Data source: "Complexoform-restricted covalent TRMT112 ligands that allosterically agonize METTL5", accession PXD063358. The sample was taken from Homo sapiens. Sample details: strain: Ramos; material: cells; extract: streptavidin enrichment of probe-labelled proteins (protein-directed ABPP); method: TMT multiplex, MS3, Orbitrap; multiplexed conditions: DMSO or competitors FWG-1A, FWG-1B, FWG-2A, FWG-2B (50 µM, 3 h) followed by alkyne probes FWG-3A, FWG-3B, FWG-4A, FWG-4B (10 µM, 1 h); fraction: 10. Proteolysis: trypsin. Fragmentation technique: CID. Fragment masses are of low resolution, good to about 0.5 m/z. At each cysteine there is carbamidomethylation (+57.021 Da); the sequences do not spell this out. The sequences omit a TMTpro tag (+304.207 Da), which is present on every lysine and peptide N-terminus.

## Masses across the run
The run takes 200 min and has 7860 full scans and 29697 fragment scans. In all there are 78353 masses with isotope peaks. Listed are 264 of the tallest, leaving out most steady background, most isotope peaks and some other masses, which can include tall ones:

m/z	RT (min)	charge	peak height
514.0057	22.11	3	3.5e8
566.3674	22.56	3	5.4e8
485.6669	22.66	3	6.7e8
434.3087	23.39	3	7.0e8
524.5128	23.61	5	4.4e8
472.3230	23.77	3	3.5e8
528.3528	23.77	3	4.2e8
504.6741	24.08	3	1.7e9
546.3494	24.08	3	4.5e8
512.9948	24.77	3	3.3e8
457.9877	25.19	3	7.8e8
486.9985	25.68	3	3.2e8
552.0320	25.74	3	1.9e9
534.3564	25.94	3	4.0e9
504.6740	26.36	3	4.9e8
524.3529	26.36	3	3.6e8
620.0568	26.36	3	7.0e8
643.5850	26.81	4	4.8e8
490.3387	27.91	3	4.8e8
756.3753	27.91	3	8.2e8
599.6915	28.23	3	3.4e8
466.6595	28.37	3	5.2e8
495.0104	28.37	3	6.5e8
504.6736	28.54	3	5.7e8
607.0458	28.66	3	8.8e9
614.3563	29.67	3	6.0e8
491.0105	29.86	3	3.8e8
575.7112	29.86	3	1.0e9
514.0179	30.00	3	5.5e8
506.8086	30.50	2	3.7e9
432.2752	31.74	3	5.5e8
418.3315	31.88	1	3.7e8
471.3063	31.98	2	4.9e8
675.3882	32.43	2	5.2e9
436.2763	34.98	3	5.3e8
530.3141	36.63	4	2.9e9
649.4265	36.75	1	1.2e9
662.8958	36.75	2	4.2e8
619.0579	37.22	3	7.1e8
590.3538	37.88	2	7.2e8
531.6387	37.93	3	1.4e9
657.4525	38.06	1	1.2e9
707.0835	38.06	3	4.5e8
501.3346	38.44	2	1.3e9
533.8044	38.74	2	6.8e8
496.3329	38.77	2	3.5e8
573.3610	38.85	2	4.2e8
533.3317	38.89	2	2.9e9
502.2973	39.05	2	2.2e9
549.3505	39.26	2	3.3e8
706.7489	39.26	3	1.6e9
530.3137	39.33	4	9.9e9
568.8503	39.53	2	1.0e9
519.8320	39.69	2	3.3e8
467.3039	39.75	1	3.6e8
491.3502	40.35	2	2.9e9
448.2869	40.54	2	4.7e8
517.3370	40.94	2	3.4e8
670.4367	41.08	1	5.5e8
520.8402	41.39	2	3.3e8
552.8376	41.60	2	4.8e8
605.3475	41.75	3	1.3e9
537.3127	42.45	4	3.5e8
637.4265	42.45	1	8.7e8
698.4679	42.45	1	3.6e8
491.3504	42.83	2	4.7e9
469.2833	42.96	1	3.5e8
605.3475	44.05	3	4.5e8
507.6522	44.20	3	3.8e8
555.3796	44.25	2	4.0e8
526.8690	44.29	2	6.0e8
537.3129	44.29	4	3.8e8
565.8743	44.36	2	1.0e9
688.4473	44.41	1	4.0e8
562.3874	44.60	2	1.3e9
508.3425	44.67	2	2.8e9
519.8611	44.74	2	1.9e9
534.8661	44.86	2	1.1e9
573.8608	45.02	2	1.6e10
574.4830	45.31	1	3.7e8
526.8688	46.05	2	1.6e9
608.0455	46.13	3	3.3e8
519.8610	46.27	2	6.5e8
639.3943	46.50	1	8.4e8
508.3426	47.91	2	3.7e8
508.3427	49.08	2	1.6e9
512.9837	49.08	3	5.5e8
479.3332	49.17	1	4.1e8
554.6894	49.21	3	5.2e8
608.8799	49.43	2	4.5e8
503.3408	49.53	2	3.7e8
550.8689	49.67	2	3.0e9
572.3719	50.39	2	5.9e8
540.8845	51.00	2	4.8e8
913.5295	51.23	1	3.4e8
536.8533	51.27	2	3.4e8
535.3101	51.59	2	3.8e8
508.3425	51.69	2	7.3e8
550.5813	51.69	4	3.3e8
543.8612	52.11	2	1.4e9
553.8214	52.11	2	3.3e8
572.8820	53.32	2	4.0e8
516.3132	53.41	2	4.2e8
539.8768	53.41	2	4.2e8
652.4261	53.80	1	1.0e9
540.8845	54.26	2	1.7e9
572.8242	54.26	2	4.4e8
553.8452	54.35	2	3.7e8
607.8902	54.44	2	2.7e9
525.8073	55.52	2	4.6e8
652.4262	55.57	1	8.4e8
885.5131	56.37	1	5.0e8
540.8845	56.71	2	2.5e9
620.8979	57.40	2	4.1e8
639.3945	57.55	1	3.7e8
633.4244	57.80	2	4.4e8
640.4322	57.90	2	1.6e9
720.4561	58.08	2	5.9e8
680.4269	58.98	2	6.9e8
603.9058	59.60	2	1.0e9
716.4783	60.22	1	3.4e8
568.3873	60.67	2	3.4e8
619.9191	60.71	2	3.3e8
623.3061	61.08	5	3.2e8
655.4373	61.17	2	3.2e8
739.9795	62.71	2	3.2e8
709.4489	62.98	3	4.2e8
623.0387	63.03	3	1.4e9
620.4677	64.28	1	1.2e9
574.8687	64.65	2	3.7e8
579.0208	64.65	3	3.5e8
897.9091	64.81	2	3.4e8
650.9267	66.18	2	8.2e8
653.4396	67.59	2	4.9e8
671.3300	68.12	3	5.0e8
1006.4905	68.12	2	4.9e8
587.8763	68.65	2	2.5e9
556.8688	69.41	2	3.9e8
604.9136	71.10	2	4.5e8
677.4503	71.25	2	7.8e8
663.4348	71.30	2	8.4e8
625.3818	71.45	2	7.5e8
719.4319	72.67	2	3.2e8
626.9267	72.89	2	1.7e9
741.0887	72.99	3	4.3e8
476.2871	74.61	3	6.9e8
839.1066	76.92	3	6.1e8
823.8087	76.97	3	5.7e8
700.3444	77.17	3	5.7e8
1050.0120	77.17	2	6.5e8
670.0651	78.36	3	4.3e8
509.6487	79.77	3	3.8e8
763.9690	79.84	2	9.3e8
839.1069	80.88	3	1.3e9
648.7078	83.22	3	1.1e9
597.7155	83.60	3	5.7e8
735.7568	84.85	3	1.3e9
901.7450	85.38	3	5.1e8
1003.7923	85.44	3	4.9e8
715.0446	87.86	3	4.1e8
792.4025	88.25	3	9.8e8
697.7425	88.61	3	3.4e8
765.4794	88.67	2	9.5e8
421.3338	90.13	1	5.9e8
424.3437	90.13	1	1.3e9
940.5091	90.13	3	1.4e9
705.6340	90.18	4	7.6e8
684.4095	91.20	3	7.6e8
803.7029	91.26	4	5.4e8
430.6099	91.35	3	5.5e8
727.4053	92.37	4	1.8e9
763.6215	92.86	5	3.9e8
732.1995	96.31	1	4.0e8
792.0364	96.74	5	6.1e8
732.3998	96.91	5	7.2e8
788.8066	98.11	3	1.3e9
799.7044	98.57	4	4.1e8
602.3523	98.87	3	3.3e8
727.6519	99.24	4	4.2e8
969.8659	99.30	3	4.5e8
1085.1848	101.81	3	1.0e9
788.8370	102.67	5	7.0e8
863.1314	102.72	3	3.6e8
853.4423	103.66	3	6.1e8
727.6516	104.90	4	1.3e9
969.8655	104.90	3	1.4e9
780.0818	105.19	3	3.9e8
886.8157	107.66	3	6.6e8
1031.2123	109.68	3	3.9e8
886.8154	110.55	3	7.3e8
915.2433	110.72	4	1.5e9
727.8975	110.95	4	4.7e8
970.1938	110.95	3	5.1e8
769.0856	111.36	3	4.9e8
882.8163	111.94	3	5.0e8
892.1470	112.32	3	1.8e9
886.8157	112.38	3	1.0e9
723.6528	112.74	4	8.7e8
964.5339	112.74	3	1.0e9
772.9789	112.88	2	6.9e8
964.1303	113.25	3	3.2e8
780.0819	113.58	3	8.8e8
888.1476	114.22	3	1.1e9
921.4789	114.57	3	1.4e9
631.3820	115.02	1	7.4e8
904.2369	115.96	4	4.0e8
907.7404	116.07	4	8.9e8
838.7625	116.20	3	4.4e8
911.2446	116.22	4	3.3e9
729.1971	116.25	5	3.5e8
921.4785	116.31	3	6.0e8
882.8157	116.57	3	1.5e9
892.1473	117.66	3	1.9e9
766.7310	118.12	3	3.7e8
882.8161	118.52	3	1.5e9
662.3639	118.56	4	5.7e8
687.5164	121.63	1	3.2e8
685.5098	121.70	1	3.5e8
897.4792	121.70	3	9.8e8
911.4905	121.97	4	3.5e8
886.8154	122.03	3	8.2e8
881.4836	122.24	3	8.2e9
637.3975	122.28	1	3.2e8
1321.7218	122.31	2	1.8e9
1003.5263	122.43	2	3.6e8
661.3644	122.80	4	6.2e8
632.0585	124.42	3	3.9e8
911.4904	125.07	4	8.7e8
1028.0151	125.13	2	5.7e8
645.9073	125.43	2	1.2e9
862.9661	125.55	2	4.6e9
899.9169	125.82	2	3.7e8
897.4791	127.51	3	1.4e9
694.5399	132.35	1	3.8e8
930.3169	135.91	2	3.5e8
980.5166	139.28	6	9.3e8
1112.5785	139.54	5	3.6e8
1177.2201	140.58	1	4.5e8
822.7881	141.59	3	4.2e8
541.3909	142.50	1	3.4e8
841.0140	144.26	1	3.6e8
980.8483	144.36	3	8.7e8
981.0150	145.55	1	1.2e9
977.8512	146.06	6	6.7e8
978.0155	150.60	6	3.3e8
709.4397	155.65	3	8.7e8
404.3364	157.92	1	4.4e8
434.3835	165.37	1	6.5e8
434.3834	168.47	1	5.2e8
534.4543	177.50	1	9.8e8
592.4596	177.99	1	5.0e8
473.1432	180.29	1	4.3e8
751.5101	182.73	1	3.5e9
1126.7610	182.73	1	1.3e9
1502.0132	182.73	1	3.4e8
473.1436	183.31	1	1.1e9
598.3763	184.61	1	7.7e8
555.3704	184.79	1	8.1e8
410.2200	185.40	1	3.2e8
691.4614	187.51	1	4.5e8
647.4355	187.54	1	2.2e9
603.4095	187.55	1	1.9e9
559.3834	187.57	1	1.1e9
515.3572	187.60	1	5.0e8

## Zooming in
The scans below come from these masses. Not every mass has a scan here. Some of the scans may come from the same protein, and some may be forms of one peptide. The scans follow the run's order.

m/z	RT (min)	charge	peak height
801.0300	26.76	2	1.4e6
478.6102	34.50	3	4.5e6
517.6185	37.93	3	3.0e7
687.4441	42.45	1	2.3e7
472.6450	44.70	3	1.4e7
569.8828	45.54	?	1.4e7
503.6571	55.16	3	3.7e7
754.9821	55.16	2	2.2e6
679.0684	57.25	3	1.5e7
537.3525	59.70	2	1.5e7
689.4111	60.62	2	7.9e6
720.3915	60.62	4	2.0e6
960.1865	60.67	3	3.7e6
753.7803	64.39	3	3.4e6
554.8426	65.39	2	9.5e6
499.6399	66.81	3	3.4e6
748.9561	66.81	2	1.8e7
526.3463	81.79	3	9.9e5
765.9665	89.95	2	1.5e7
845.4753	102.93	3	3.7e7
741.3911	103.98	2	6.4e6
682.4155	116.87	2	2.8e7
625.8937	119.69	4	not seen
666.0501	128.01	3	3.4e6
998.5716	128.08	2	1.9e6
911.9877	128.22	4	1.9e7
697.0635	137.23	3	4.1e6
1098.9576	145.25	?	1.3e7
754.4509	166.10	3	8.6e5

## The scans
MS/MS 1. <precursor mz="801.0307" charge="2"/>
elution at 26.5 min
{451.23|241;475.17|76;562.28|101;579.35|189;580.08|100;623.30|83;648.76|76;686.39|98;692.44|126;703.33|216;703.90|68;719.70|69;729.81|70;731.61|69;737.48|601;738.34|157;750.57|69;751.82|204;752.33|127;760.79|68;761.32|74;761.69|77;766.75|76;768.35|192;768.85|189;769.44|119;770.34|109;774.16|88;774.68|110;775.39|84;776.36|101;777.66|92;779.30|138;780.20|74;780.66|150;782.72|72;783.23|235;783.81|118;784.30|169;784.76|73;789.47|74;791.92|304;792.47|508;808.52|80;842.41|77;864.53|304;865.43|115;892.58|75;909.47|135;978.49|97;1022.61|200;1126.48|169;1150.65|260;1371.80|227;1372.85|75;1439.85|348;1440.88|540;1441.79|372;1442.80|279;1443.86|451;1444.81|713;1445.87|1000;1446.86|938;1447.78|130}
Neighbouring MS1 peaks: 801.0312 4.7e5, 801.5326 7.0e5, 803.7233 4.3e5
Peak identities:
- y1, 451.23
- y3, 623.30
- y6, 864.53
- b1, 737.48
- b4, 978.49
- b6, 1150.65
- y5-H2O, 789.47
- b2-H2O, 776.36
- b2-NH3, 777.66
- prec-H2O^2, 792.47
- b1 iso1, 738.34
- y6 iso1, 865.43
Potential peptides:
1. KGLATAK | likely, 70%
From: Histone lysine demethylase PHF8 (PHF8, Q9UPP1), if the peptide is right

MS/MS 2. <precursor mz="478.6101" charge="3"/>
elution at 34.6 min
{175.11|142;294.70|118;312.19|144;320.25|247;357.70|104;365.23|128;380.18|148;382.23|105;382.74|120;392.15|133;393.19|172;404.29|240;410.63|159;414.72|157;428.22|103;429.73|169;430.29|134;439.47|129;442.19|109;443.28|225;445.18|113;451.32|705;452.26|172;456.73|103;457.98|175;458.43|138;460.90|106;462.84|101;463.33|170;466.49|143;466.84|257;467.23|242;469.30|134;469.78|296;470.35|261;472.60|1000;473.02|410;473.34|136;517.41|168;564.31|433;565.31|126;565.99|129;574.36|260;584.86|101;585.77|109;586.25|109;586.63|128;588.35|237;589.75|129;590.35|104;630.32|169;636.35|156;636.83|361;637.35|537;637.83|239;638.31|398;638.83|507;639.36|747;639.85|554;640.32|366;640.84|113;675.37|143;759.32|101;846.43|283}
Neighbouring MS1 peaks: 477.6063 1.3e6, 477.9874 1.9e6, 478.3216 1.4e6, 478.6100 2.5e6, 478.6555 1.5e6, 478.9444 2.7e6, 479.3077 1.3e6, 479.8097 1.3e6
Peak identities:
- y1, 175.11
- y2, 312.19
- y4, 588.35
- y6, 759.32
- y6^2, 380.18
- b1, 404.29
- b2, 517.41
- b3, 574.36
- b4, 675.37
- b6, 846.43
- b9^2, 630.32
- prec-H2O^3, 472.60
Potential peptides:
1. VLGTGNLYHR | near certain, 99%
From: Kinesin-like protein KIF14 (KIF14, Q15058)

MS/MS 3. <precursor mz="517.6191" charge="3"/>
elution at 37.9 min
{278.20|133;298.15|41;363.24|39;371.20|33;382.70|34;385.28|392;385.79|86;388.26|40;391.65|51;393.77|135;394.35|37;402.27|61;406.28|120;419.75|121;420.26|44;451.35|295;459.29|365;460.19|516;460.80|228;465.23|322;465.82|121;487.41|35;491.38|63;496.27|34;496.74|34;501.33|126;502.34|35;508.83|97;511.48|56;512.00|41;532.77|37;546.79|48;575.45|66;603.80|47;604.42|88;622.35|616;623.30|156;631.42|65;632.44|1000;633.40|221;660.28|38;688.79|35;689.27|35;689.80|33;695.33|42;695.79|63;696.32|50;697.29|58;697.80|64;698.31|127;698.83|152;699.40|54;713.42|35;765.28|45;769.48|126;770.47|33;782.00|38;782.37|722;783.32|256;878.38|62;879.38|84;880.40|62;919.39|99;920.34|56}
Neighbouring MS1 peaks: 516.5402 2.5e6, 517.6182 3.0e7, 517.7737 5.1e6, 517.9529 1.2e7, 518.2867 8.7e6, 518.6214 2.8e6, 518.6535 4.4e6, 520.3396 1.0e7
Peak identities:
- y4, 402.27
- y5, 459.29
- y6, 622.35
- y7, 782.37
- y7^2, 391.65
- y8, 919.39
- y8^2, 460.19
- b1, 406.28
- b3, 632.44
- b4, 769.48
- b4^2, 385.28
- b5^2, 465.23
- b6^2, 546.79
- b7^2, 575.45
- b8^2, 603.80
- b2-H2O, 501.33
- a2, 491.38
- a3, 604.42
- b2-H2O iso1, 502.34
- y6 iso1, 623.30
- b3 iso1, 633.40
- b4 iso1, 770.47
- y7 iso1, 783.32
- y8 iso1, 920.34
Potential peptides:
1. TLIHCYGGLGR | near certain, 99%
From: Cyclin-dependent kinase inhibitor 3 (CDKN3, Q16667)

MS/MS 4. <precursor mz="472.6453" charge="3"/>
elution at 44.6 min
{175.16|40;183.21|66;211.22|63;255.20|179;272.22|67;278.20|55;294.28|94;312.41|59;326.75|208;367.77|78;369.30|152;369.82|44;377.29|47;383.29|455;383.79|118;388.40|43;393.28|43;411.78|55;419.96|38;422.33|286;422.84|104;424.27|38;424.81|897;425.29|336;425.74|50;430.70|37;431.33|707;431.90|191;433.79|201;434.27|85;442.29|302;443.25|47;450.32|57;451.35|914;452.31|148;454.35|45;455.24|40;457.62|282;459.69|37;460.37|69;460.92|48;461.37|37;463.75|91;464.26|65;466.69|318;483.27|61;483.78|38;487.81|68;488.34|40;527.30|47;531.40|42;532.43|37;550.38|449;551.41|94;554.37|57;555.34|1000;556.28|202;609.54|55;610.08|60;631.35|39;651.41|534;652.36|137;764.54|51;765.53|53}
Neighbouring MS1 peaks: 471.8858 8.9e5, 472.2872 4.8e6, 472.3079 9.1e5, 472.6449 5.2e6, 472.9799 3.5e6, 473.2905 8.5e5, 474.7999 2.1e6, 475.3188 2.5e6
Peak identities:
- y1, 451.35
- y2, 550.38
- y3, 651.41
- y4, 764.54
- y5^2, 431.33
- y6^2, 487.81
- b1, 442.29
- b2, 555.34
- b4, 765.53
- b5^2, 433.79
- b6^2, 483.27
- y5-H2O^2, 422.33
- b5-H2O^2, 424.81
- prec-H2O^3, 466.69
- b1 iso1, 443.25
- y1 iso1, 452.31
- y2 iso1, 551.41
- b2 iso1, 556.28
Potential peptides:
1. HLPLTVK | near certain, 99%
From: Protein PRR14L (PRR14L, Q5THK1)

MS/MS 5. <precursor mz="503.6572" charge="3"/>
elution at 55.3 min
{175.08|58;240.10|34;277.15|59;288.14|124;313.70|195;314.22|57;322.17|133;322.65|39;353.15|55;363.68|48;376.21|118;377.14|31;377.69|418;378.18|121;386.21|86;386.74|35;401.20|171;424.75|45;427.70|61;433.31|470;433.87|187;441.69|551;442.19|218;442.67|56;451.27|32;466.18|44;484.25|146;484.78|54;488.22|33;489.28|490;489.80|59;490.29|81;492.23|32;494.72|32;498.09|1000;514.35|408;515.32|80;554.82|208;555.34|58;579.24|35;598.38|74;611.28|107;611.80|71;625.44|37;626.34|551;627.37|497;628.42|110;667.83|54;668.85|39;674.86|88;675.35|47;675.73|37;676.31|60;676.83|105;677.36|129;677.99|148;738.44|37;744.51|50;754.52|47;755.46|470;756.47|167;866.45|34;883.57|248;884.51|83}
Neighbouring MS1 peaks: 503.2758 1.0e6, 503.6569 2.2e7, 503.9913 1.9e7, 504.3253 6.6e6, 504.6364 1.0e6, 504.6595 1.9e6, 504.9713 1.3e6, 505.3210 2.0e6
Peak identities:
- y1, 175.08
- y2, 288.14
- y3, 401.20
- y4, 514.35
- y6, 755.46
- y7, 883.57
- b1, 376.21
- b2, 489.28
- b3, 626.34
- b3^2, 313.70
- b4, 754.52
- b4^2, 377.69
- b5^2, 441.69
- b7^2, 554.82
- b8^2, 611.28
- b9^2, 667.83
- y6-NH3, 738.44
- y7-NH3, 866.45
- a3, 598.38
- b1 iso1, 377.14
- y4 iso1, 515.32
- y6 iso1, 756.47
- y7 iso1, 884.51
Potential peptides:
1. AIHQQILLLR | near certain, 99%
From: TBC1 domain family member 4 (TBC1D4, O60343)

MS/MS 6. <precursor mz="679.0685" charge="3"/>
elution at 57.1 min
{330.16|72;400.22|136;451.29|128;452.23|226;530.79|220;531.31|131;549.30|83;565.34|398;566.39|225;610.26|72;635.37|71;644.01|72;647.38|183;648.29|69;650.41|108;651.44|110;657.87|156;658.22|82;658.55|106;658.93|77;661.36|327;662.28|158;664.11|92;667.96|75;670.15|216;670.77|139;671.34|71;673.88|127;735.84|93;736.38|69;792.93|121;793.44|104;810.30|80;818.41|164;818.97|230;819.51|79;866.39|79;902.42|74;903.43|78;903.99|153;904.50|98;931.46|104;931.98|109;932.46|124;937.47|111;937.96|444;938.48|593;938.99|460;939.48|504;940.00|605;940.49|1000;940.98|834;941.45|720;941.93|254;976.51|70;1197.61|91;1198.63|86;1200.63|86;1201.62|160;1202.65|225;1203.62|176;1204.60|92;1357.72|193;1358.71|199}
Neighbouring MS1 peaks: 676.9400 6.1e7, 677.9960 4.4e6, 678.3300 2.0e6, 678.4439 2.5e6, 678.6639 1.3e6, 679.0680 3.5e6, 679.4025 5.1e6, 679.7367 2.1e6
Peak identities:
- y3, 400.22
- y6^2, 530.79
- y9, 1357.72
- y10^2, 735.84
- y11^2, 792.93
- b1, 452.23
- b2, 565.34
- b9^2, 818.97
- b11^2, 931.46
- a3, 650.41
- y9 iso1, 1358.71
Potential peptides:
1. FLLPAENNKPQR | very likely, 90%
From: Mitochondrial mRNA pseudouridine synthase RPUSD3 (RPUSD3, Q6P087)

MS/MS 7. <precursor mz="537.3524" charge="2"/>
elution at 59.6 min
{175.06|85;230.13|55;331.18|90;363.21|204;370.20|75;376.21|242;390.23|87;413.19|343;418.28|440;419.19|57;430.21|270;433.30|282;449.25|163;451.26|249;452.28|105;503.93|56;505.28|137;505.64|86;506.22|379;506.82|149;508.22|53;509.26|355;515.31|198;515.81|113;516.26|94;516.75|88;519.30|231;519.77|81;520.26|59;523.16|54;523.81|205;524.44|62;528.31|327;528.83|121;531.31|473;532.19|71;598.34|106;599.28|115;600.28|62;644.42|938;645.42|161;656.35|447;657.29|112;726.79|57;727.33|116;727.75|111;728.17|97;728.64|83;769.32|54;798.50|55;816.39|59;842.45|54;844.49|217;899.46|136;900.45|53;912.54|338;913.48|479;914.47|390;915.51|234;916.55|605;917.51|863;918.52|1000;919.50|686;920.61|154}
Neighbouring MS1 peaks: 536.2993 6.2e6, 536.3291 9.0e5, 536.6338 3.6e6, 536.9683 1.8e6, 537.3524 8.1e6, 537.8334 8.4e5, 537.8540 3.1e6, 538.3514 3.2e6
Peak identities:
- y1, 175.06
- y4, 430.21
- y6, 656.35
- b1, 418.28
- b2, 531.31
- b3, 644.42
- b5, 798.50
- b6, 899.46
- a1, 390.23
- prec-H2O^2, 528.31
- b1 iso1, 419.19
- b2 iso1, 532.19
- b3 iso1, 645.42
- y6 iso1, 657.29
- b6 iso1, 900.45
Potential peptides:
1. LLLPGTR | toss-up, 45%
From: Mitochondrial mRNA pseudouridine synthase RPUSD3 (RPUSD3, Q6P087), if the peptide is right

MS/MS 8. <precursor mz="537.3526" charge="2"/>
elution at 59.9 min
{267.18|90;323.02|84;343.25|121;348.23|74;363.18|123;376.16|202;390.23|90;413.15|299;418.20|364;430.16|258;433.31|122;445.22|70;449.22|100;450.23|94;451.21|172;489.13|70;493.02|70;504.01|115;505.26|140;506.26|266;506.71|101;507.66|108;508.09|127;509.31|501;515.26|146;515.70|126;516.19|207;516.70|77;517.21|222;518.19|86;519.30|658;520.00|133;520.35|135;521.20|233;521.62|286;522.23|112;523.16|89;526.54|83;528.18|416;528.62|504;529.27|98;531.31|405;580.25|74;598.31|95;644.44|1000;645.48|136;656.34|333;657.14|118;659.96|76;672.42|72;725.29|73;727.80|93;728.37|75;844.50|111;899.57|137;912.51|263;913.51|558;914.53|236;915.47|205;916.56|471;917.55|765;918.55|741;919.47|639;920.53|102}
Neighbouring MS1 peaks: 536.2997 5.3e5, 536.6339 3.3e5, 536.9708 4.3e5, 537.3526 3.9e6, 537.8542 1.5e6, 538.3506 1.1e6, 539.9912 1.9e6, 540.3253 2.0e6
Peak identities: -
Potential peptides: no confident match

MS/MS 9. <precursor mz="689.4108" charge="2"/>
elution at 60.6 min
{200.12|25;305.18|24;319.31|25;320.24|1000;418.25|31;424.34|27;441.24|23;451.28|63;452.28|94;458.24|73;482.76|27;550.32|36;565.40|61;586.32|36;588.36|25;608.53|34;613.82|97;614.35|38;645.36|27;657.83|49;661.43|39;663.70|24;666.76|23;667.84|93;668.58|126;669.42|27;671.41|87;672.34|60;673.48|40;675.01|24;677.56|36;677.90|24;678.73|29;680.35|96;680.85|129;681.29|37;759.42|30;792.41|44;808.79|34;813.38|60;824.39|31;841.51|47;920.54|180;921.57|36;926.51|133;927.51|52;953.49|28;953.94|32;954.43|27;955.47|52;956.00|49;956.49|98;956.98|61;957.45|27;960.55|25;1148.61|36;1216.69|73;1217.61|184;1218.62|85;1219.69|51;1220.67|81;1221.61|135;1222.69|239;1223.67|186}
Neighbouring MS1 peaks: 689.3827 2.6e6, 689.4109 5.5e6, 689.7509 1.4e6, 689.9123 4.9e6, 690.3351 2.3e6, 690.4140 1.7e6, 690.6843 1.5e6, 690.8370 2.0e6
Peak identities:
- y4, 458.24
- y5, 586.32
- y7, 813.38
- y8, 926.51
- b1, 452.28
- b2, 565.40
- b4, 792.41
- b5, 920.54
- y4-NH3, 441.24
- a1, 424.34
- prec-H2O^2, 680.35
- b5 iso1, 921.57
- y8 iso1, 927.51
Potential peptides:
1. FLQVQPVSR | very likely, 95%
From: G2/mitotic-specific cyclin-B2 (CCNB2, O95067)

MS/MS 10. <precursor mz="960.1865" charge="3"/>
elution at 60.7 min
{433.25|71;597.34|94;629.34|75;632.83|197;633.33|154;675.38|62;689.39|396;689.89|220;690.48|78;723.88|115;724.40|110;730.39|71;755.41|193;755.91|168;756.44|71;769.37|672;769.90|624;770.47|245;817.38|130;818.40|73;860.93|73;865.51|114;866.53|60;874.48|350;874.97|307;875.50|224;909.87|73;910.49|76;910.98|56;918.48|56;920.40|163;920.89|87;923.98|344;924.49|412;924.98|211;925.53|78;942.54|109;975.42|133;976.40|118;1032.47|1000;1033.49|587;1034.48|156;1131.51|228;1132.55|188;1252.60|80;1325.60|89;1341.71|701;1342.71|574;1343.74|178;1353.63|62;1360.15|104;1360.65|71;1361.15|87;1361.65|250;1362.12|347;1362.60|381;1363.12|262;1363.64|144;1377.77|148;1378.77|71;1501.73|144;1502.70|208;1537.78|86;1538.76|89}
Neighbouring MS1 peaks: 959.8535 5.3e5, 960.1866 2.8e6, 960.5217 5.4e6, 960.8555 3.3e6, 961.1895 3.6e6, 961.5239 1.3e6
Peak identities:
- y7, 629.34
- y8, 730.39
- y9, 817.38
- y10, 918.48
- y11, 975.42
- y12, 1032.47
- y13, 1131.51
- y15, 1341.71
- y16, 1501.73
- y23^2, 1252.60
- b2, 433.25
- b3, 865.51
- b6^2, 597.34
- b7^2, 632.83
- b8, 1377.77
- b8^2, 689.39
- b9, 1537.78
- b9^2, 769.37
- b11^2, 874.48
- b12^2, 924.49
- b8-NH3, 1360.65
- y9 iso1, 818.40
- b3 iso1, 866.53
- y12 iso1, 1033.49
- y13 iso1, 1132.55
- y15 iso1, 1342.71
- b8 iso1, 1378.77
- b9 iso1, 1538.76
Potential peptides:
1. AGKPACALCPLVGGTSTGGPATAR | near certain, 99%
From: E3 ubiquitin-protein ligase TRIM56 (TRIM56, Q9BRZ2)

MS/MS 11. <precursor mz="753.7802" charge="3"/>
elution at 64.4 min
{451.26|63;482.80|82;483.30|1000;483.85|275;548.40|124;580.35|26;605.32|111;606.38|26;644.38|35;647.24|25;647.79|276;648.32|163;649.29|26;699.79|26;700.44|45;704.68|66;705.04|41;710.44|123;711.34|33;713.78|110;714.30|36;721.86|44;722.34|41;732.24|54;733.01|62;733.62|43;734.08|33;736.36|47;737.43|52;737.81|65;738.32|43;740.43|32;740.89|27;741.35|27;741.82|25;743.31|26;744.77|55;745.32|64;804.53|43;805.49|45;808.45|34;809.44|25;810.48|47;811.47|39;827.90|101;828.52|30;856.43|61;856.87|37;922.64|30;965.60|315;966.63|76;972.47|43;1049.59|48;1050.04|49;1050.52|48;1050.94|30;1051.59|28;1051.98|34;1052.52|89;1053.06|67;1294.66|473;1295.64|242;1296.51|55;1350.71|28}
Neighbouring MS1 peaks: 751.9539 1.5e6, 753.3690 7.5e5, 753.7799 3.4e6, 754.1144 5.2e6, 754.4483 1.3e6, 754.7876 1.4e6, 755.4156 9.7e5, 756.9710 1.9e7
Peak identities:
- y1, 451.26
- y2, 548.40
- y3, 605.32
- y6, 972.47
- y9, 1294.66
- y9^2, 647.79
- b3, 965.60
- b3^2, 483.30
- b5^2, 580.35
- b6^2, 644.38
- b9^2, 827.90
- b10^2, 856.43
- y3 iso1, 606.38
- b3 iso1, 966.63
- y9 iso1, 1295.64
Potential peptides:
1. LKDPPQGYFGPK | near certain, 99%
From: G patch domain-containing protein 8 (GPATCH8, Q9UKJ3)

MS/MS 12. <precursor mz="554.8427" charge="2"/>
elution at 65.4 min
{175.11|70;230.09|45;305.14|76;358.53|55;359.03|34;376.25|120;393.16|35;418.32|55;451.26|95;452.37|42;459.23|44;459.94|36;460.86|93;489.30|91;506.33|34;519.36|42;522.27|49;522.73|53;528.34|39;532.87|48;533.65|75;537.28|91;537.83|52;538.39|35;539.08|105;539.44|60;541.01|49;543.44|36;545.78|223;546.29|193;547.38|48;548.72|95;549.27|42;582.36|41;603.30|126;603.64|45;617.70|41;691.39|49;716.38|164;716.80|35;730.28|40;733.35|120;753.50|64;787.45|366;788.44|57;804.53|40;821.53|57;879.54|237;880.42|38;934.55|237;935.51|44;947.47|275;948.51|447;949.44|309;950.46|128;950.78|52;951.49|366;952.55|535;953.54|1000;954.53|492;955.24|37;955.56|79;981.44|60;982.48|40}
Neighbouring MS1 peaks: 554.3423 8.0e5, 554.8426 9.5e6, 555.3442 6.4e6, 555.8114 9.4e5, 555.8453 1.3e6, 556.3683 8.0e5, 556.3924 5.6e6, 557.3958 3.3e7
Peak identities:
- y1, 175.11
- y3, 393.16
- y4, 506.33
- y6, 733.35
- b1, 376.25
- b2, 489.30
- b3, 603.30
- b4, 716.38
- b5, 787.45
- b6, 934.55
- y2-NH3, 305.14
- prec-H2O^2, 545.78
- b5 iso1, 788.44
- b6 iso1, 935.51
Potential peptides:
1. ALNLAFR | near certain, 98%
From: Histone lysine demethylase PHF8 (PHF8, Q9UPP1)

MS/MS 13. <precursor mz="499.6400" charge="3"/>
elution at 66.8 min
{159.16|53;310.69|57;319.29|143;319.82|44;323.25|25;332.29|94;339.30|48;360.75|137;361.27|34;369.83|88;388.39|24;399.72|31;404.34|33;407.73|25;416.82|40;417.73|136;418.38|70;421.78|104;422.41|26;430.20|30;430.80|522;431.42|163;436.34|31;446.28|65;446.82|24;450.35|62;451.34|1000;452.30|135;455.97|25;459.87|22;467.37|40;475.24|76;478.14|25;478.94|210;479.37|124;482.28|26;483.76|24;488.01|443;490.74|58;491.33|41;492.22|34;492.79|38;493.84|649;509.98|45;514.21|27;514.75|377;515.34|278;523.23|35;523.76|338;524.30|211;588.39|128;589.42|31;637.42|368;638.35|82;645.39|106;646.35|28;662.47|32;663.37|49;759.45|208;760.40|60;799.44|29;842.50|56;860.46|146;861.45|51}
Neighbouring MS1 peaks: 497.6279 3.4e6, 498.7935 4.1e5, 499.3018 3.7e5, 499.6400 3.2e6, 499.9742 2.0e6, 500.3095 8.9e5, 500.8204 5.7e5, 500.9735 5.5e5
Peak identities:
- y1, 451.34
- y2, 637.42
- y2^2, 319.29
- y3^2, 369.83
- b1, 404.34
- b2, 475.24
- b3, 588.39
- b4, 645.39
- b4^2, 323.25
- b5, 759.45
- b6, 860.46
- b6^2, 430.80
- b7^2, 523.76
- y4-H2O^2, 417.73
- b6-H2O, 842.50
- b6-H2O^2, 421.78
- b7-H2O^2, 514.75
- prec-H2O^3, 493.84
- immonium W, 159.16
- y1 iso1, 452.30
- b3 iso1, 589.42
- y2 iso1, 638.35
- b4 iso1, 646.35
- b5 iso1, 760.40
- b6 iso1, 861.45
Potential peptides:
1. VALGNTWK | near certain, 99%
From: Structural maintenance of chromosomes protein 2 (SMC2, O95347)

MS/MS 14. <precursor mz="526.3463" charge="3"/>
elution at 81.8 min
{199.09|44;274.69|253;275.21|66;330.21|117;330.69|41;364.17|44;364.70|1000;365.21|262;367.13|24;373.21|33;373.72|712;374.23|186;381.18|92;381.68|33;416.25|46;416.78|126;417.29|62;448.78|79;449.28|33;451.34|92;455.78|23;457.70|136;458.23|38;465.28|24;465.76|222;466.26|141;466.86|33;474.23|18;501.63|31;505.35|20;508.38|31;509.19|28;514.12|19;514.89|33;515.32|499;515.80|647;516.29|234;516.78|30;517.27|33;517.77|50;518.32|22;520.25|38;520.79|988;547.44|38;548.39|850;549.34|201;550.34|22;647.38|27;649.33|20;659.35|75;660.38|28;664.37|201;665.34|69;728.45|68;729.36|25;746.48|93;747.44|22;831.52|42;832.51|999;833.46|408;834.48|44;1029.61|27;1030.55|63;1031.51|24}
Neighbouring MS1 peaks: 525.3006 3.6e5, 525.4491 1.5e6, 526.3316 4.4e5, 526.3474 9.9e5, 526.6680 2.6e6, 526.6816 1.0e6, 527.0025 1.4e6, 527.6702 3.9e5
Peak identities:
- y1, 451.34
- y2, 548.39
- y2^2, 274.69
- y3, 647.38
- y4, 746.48
- y4^2, 373.72
- b5, 831.52
- b5^2, 416.25
- b6^2, 465.76
- b7, 1029.61
- b7^2, 515.80
- y4-NH3^2 or y4-H2O^2, 365.21
- prec-H2O^3, 520.79
- y2 iso1, 549.34
- y4 iso1, 747.44
Potential peptides:
1. LQSVVVVPK | near certain, 98%
From: Histone-lysine N-methyltransferase SETD2 (SETD2, Q9BYW2)

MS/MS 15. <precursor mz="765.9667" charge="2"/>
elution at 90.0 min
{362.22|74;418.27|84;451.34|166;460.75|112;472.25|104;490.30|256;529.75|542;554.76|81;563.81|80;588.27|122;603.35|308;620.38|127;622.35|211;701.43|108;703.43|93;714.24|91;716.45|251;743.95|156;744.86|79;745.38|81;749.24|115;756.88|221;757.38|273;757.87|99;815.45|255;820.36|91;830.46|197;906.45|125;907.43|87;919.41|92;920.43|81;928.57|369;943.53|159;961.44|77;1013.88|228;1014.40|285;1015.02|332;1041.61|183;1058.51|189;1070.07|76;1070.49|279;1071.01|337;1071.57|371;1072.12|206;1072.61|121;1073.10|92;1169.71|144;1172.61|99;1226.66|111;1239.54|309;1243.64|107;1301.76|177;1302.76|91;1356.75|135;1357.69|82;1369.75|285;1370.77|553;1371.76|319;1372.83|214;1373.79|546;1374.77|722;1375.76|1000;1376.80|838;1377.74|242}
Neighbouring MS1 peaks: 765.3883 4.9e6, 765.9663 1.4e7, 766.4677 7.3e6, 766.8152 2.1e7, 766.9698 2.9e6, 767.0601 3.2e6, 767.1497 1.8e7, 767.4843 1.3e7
Peak identities:
- y5, 588.27
- y6, 701.43
- y7, 815.45
- y8, 928.57
- y9, 1041.61
- y10, 1169.71
- b1, 362.22
- b2, 490.30
- b3, 603.35
- b4, 716.45
- b5, 830.46
- b6, 943.53
- b8, 1172.61
- b9, 1243.64
- b10, 1356.75
- b2-H2O, 472.25
- b9-NH3, 1226.66
- prec-H2O^2, 756.88
- b10 iso1, 1357.69
Potential peptides:
1. GQILNLTQALR | near certain, 98%
From: Phosphatidylinositol 4-kinase type 2-beta (PI4K2B, Q8TCG2)

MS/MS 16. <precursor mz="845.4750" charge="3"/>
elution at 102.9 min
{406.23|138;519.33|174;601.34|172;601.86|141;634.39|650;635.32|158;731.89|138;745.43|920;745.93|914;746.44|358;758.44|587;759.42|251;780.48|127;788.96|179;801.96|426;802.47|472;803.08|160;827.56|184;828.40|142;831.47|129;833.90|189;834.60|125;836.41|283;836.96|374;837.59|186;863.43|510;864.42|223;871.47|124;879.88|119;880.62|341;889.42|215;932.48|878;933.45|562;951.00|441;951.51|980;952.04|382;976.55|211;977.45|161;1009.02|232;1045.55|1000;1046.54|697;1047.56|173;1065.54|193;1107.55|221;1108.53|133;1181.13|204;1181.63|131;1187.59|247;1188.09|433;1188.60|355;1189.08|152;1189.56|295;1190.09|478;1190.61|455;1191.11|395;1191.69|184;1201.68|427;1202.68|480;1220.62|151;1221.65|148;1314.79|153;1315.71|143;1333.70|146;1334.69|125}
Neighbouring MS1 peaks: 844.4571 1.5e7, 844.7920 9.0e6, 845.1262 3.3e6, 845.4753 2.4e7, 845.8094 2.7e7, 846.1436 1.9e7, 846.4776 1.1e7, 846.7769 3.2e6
Peak identities:
- b1, 406.23
- b12^2, 780.48
- b13^2, 836.96
Potential peptides:
1. TNLLQTVGSLEVLILSSCGLL | toss-up, 45%
From: CD180 antigen (CD180, Q99467), if the peptide is right

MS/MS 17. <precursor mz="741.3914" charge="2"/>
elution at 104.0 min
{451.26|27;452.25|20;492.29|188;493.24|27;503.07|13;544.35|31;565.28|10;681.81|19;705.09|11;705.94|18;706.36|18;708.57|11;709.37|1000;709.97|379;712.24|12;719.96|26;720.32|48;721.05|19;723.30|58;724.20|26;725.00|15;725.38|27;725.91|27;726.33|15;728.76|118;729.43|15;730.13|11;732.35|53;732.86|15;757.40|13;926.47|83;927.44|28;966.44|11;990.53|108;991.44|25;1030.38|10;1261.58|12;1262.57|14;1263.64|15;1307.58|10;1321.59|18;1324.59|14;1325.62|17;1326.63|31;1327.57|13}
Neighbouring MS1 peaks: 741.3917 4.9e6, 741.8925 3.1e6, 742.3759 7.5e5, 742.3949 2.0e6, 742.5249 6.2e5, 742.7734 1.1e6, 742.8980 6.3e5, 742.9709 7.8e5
Peak identities:
- y4, 492.29
- b5, 990.53
- prec-H2O^2, 732.35
- y4 iso1, 493.24
- b5 iso1, 991.44
Potential peptides:
1. FLM[+15.9949]YDLGFR | very likely, 90%
From: TBC1 domain family member 4 (TBC1D4, O60343)

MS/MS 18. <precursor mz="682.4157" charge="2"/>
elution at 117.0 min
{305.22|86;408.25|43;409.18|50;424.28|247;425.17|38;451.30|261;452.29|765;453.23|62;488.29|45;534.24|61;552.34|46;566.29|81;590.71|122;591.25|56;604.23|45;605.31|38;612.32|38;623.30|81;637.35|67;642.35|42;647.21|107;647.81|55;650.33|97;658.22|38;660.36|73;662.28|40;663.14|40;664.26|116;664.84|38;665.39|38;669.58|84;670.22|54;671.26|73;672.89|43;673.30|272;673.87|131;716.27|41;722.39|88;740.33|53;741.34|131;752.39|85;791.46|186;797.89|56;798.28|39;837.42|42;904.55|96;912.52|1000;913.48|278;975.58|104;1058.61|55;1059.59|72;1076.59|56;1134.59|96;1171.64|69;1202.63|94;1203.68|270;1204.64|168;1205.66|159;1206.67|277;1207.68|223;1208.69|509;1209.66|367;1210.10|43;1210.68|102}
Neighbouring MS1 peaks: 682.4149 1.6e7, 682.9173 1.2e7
Peak identities:
- y7^2, 408.25
- y8, 912.52
- b1, 452.29
- b4, 791.46
- b5, 904.55
- b6, 975.58
- b7, 1076.59
- b3-H2O, 660.36
- b7-H2O, 1058.61
- b8-H2O, 1171.64
- a1, 424.28
- a3, 650.33
- prec-H2O^2, 673.30
- b1 iso1, 453.23
- y8 iso1, 913.48
Potential peptides:
1. FPEILATLR | near certain, 99%
From: Protein HIRA (HIRA, P54198)

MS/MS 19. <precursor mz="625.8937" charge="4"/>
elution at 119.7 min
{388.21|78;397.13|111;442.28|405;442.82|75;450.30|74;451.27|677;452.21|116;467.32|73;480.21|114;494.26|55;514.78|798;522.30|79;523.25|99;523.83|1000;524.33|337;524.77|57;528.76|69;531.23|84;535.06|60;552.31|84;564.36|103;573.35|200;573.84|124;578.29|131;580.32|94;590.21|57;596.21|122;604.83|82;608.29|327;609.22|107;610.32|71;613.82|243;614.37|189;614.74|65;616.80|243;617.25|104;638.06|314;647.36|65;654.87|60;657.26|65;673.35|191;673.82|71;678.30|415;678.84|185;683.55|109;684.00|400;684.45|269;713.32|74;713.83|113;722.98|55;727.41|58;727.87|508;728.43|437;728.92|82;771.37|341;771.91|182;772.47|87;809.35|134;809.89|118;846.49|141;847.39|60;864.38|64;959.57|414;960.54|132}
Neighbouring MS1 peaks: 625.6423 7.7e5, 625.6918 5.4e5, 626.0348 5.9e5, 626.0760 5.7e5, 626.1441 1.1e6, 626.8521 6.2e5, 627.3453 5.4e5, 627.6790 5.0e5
Peak identities:
- y1, 451.27
- y2^2, 442.28
- y3^2, 523.83
- y4^2, 573.35
- y5^2, 638.06
- y6^2, 673.35
- y7^2, 722.98
- y8^2, 771.37
- y8^3, 514.78
- b2, 531.23
- b5, 846.49
- b6, 959.57
- b8^2, 578.29
- b9^2, 613.82
- b10^2, 678.30
- b11^2, 727.87
- b12^2, 809.35
- y1 iso1, 452.21
- b5 iso1, 847.39
- b6 iso1, 960.54
Potential peptides:
1. IISLDLPVAEVYKK | near certain, 99%
From: E3 ubiquitin-protein ligase UBR4 (UBR4, Q5T4S7)

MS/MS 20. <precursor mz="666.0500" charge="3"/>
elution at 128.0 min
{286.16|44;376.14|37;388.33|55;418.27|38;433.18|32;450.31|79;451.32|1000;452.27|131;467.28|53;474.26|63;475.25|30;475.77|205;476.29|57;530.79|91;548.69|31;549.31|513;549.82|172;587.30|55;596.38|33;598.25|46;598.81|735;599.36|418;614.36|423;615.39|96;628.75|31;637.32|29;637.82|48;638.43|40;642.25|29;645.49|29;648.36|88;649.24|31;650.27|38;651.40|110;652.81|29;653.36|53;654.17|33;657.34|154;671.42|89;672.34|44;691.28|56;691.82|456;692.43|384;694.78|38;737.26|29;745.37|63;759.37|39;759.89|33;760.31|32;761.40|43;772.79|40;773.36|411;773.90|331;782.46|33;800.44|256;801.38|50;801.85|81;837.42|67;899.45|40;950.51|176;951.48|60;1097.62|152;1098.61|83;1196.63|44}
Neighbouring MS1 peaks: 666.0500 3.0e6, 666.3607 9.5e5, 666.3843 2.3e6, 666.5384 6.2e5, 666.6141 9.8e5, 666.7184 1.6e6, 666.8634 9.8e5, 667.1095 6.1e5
Peak identities:
- y1, 451.32
- y2, 614.36
- y3, 671.42
- y4, 800.44
- y5, 899.45
- y5^2, 450.31
- y10^2, 761.40
- b1, 418.27
- b5, 837.42
- b6, 950.51
- b6^2, 475.77
- b7, 1097.62
- b7^2, 549.31
- b8, 1196.63
- b8^2, 598.81
- b10^2, 691.82
- b11^2, 773.36
- y2-H2O, 596.38
- y3-H2O, 653.36
- y4-H2O, 782.46
- y1 iso1, 452.27
- y2 iso1, 615.39
- y3 iso1, 672.34
- y4 iso1, 801.38
- b6 iso1, 951.48
- b7 iso1, 1098.61
Potential peptides:
1. IGSFQLFVEGYK | near certain, 99%
From: Phosphatidylinositol 4-kinase type 2-beta (PI4K2B, Q8TCG2)

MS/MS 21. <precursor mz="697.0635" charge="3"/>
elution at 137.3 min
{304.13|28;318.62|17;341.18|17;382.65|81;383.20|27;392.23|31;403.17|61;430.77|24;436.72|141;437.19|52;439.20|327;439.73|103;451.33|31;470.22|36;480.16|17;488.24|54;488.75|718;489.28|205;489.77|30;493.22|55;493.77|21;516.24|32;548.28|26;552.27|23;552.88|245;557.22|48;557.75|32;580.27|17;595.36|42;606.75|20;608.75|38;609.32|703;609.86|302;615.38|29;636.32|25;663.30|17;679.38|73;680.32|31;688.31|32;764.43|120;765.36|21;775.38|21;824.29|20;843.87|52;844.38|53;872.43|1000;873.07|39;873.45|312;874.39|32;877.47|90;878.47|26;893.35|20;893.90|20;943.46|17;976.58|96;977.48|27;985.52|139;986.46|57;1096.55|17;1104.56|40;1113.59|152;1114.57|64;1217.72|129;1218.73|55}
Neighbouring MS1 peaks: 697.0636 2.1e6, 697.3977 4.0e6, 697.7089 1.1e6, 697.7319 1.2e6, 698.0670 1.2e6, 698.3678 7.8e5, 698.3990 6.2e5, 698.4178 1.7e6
Peak identities:
- y2, 304.13
- y3, 403.17
- y4, 516.24
- y5, 615.38
- y6, 775.38
- y7, 872.43
- y7^2, 436.72
- y8, 985.52
- y8^2, 493.22
- y9, 1113.59
- y9^2, 557.22
- b1, 392.23
- b2, 489.28
- b3, 636.32
- b4, 764.43
- b4^2, 382.65
- b5, 877.47
- b5^2, 439.20
- b6, 976.58
- b6^2, 488.75
- b7, 1104.56
- b7^2, 552.88
- b8, 1217.72
- b8^2, 609.32
- b4 iso1, 765.36
- b5 iso1, 878.47
- b6 iso1, 977.48
- y8 iso1, 986.46
- y9 iso1, 1114.57
- b8 iso1, 1218.73
Potential peptides:
1. SPFQLVQIPCVIVER | near certain, 99%
From: Phosphatidylinositol 4-kinase type 2-beta (PI4K2B, Q8TCG2)

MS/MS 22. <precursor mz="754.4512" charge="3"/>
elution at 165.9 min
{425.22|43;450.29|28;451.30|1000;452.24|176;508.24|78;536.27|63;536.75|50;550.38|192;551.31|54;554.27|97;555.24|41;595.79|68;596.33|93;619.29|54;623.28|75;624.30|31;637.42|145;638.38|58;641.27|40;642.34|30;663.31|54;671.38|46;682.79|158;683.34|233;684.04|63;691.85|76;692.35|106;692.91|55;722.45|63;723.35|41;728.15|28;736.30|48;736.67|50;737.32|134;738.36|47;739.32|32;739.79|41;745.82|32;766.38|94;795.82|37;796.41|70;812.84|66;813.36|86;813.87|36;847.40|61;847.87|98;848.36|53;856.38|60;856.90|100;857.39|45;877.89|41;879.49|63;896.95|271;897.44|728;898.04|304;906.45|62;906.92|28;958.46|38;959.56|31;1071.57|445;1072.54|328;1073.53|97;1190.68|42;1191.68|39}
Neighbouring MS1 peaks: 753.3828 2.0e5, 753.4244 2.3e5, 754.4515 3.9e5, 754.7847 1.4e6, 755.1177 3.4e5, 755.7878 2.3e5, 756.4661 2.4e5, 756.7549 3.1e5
Peak identities:
- y1, 451.30
- y2, 550.38
- y3, 637.42
- y4, 766.38
- y5, 879.49
- y8, 1190.68
- y8^2, 596.33
- b2, 619.29
- b5, 958.46
- b6, 1071.57
- b9^2, 692.35
- b12^2, 856.90
- b9-H2O^2, 682.79
- b13-H2O^2, 896.95
- y1 iso1, 452.24
- y2 iso1, 551.31
- y3 iso1, 638.38
- b6 iso1, 1072.54
- y8 iso1, 1191.68
Potential peptides:
1. QWPELIPTLIESVK | near certain, 99%
From: Importin-11 (IPO11, Q9UI26)

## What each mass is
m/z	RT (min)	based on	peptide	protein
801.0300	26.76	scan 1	KGLATAK (uncertain)	PHF8, if the peptide is right
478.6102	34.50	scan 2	VLGTGNLYHR	KIF14
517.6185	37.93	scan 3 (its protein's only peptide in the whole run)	TLIHCYGGLGR	CDKN3 (rests on one peptide)
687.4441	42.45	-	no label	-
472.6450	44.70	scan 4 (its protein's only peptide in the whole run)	HLPLTVK	PRR14L (rests on one peptide)
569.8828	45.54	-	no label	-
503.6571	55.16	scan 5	AIHQQILLLR	TBC1D4
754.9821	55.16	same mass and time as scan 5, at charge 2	AIHQQILLLR	TBC1D4
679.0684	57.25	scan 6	FLLPAENNKPQR	RPUSD3
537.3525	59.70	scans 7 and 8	LLLPGTR (only a guess)	RPUSD3, if the peptide is right
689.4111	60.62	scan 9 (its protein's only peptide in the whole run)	FLQVQPVSR	CCNB2 (rests on one peptide)
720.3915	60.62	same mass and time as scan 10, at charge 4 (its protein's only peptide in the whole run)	AGKPACALCPLVGGTSTGGPATAR	TRIM56 (rests on one peptide)
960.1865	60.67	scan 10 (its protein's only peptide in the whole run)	AGKPACALCPLVGGTSTGGPATAR	TRIM56 (rests on one peptide)
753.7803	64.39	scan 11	LKDPPQGYFGPK	GPATCH8
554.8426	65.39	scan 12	ALNLAFR	PHF8
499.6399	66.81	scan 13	VALGNTWK	SMC2
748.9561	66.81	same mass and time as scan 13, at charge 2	VALGNTWK	SMC2
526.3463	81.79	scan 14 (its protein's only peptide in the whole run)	LQSVVVVPK	SETD2 (rests on one peptide)
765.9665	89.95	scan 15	GQILNLTQALR	PI4K2B
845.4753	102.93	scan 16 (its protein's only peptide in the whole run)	TNLLQTVGSLEVLILSSCGLL (only a guess)	CD180, if the peptide is right (rests on one peptide)
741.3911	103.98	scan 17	FLM[+15.9949]YDLGFR	TBC1D4
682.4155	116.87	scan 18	FPEILATLR	HIRA
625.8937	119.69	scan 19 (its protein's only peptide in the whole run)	IISLDLPVAEVYKK	UBR4 (rests on one peptide)
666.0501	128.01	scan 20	IGSFQLFVEGYK	PI4K2B
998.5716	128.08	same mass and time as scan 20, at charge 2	IGSFQLFVEGYK	PI4K2B
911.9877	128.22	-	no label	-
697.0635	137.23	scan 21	SPFQLVQIPCVIVER	PI4K2B
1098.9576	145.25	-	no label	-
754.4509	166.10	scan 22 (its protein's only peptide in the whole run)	QWPELIPTLIESVK	IPO11 (rests on one peptide)

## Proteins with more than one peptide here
- Scans 5 and 17: 2 peptides of TBC1 domain family member 4 (TBC1D4, O60343). These scans cover residues 846-855 and 1033-1041 of its 1298 residues.
- Scans 15, 20 and 21: 3 peptides of Phosphatidylinositol 4-kinase type 2-beta (PI4K2B, Q8TCG2). These scans cover residues 253-264, 423-433 and 437-451 of its 481 residues.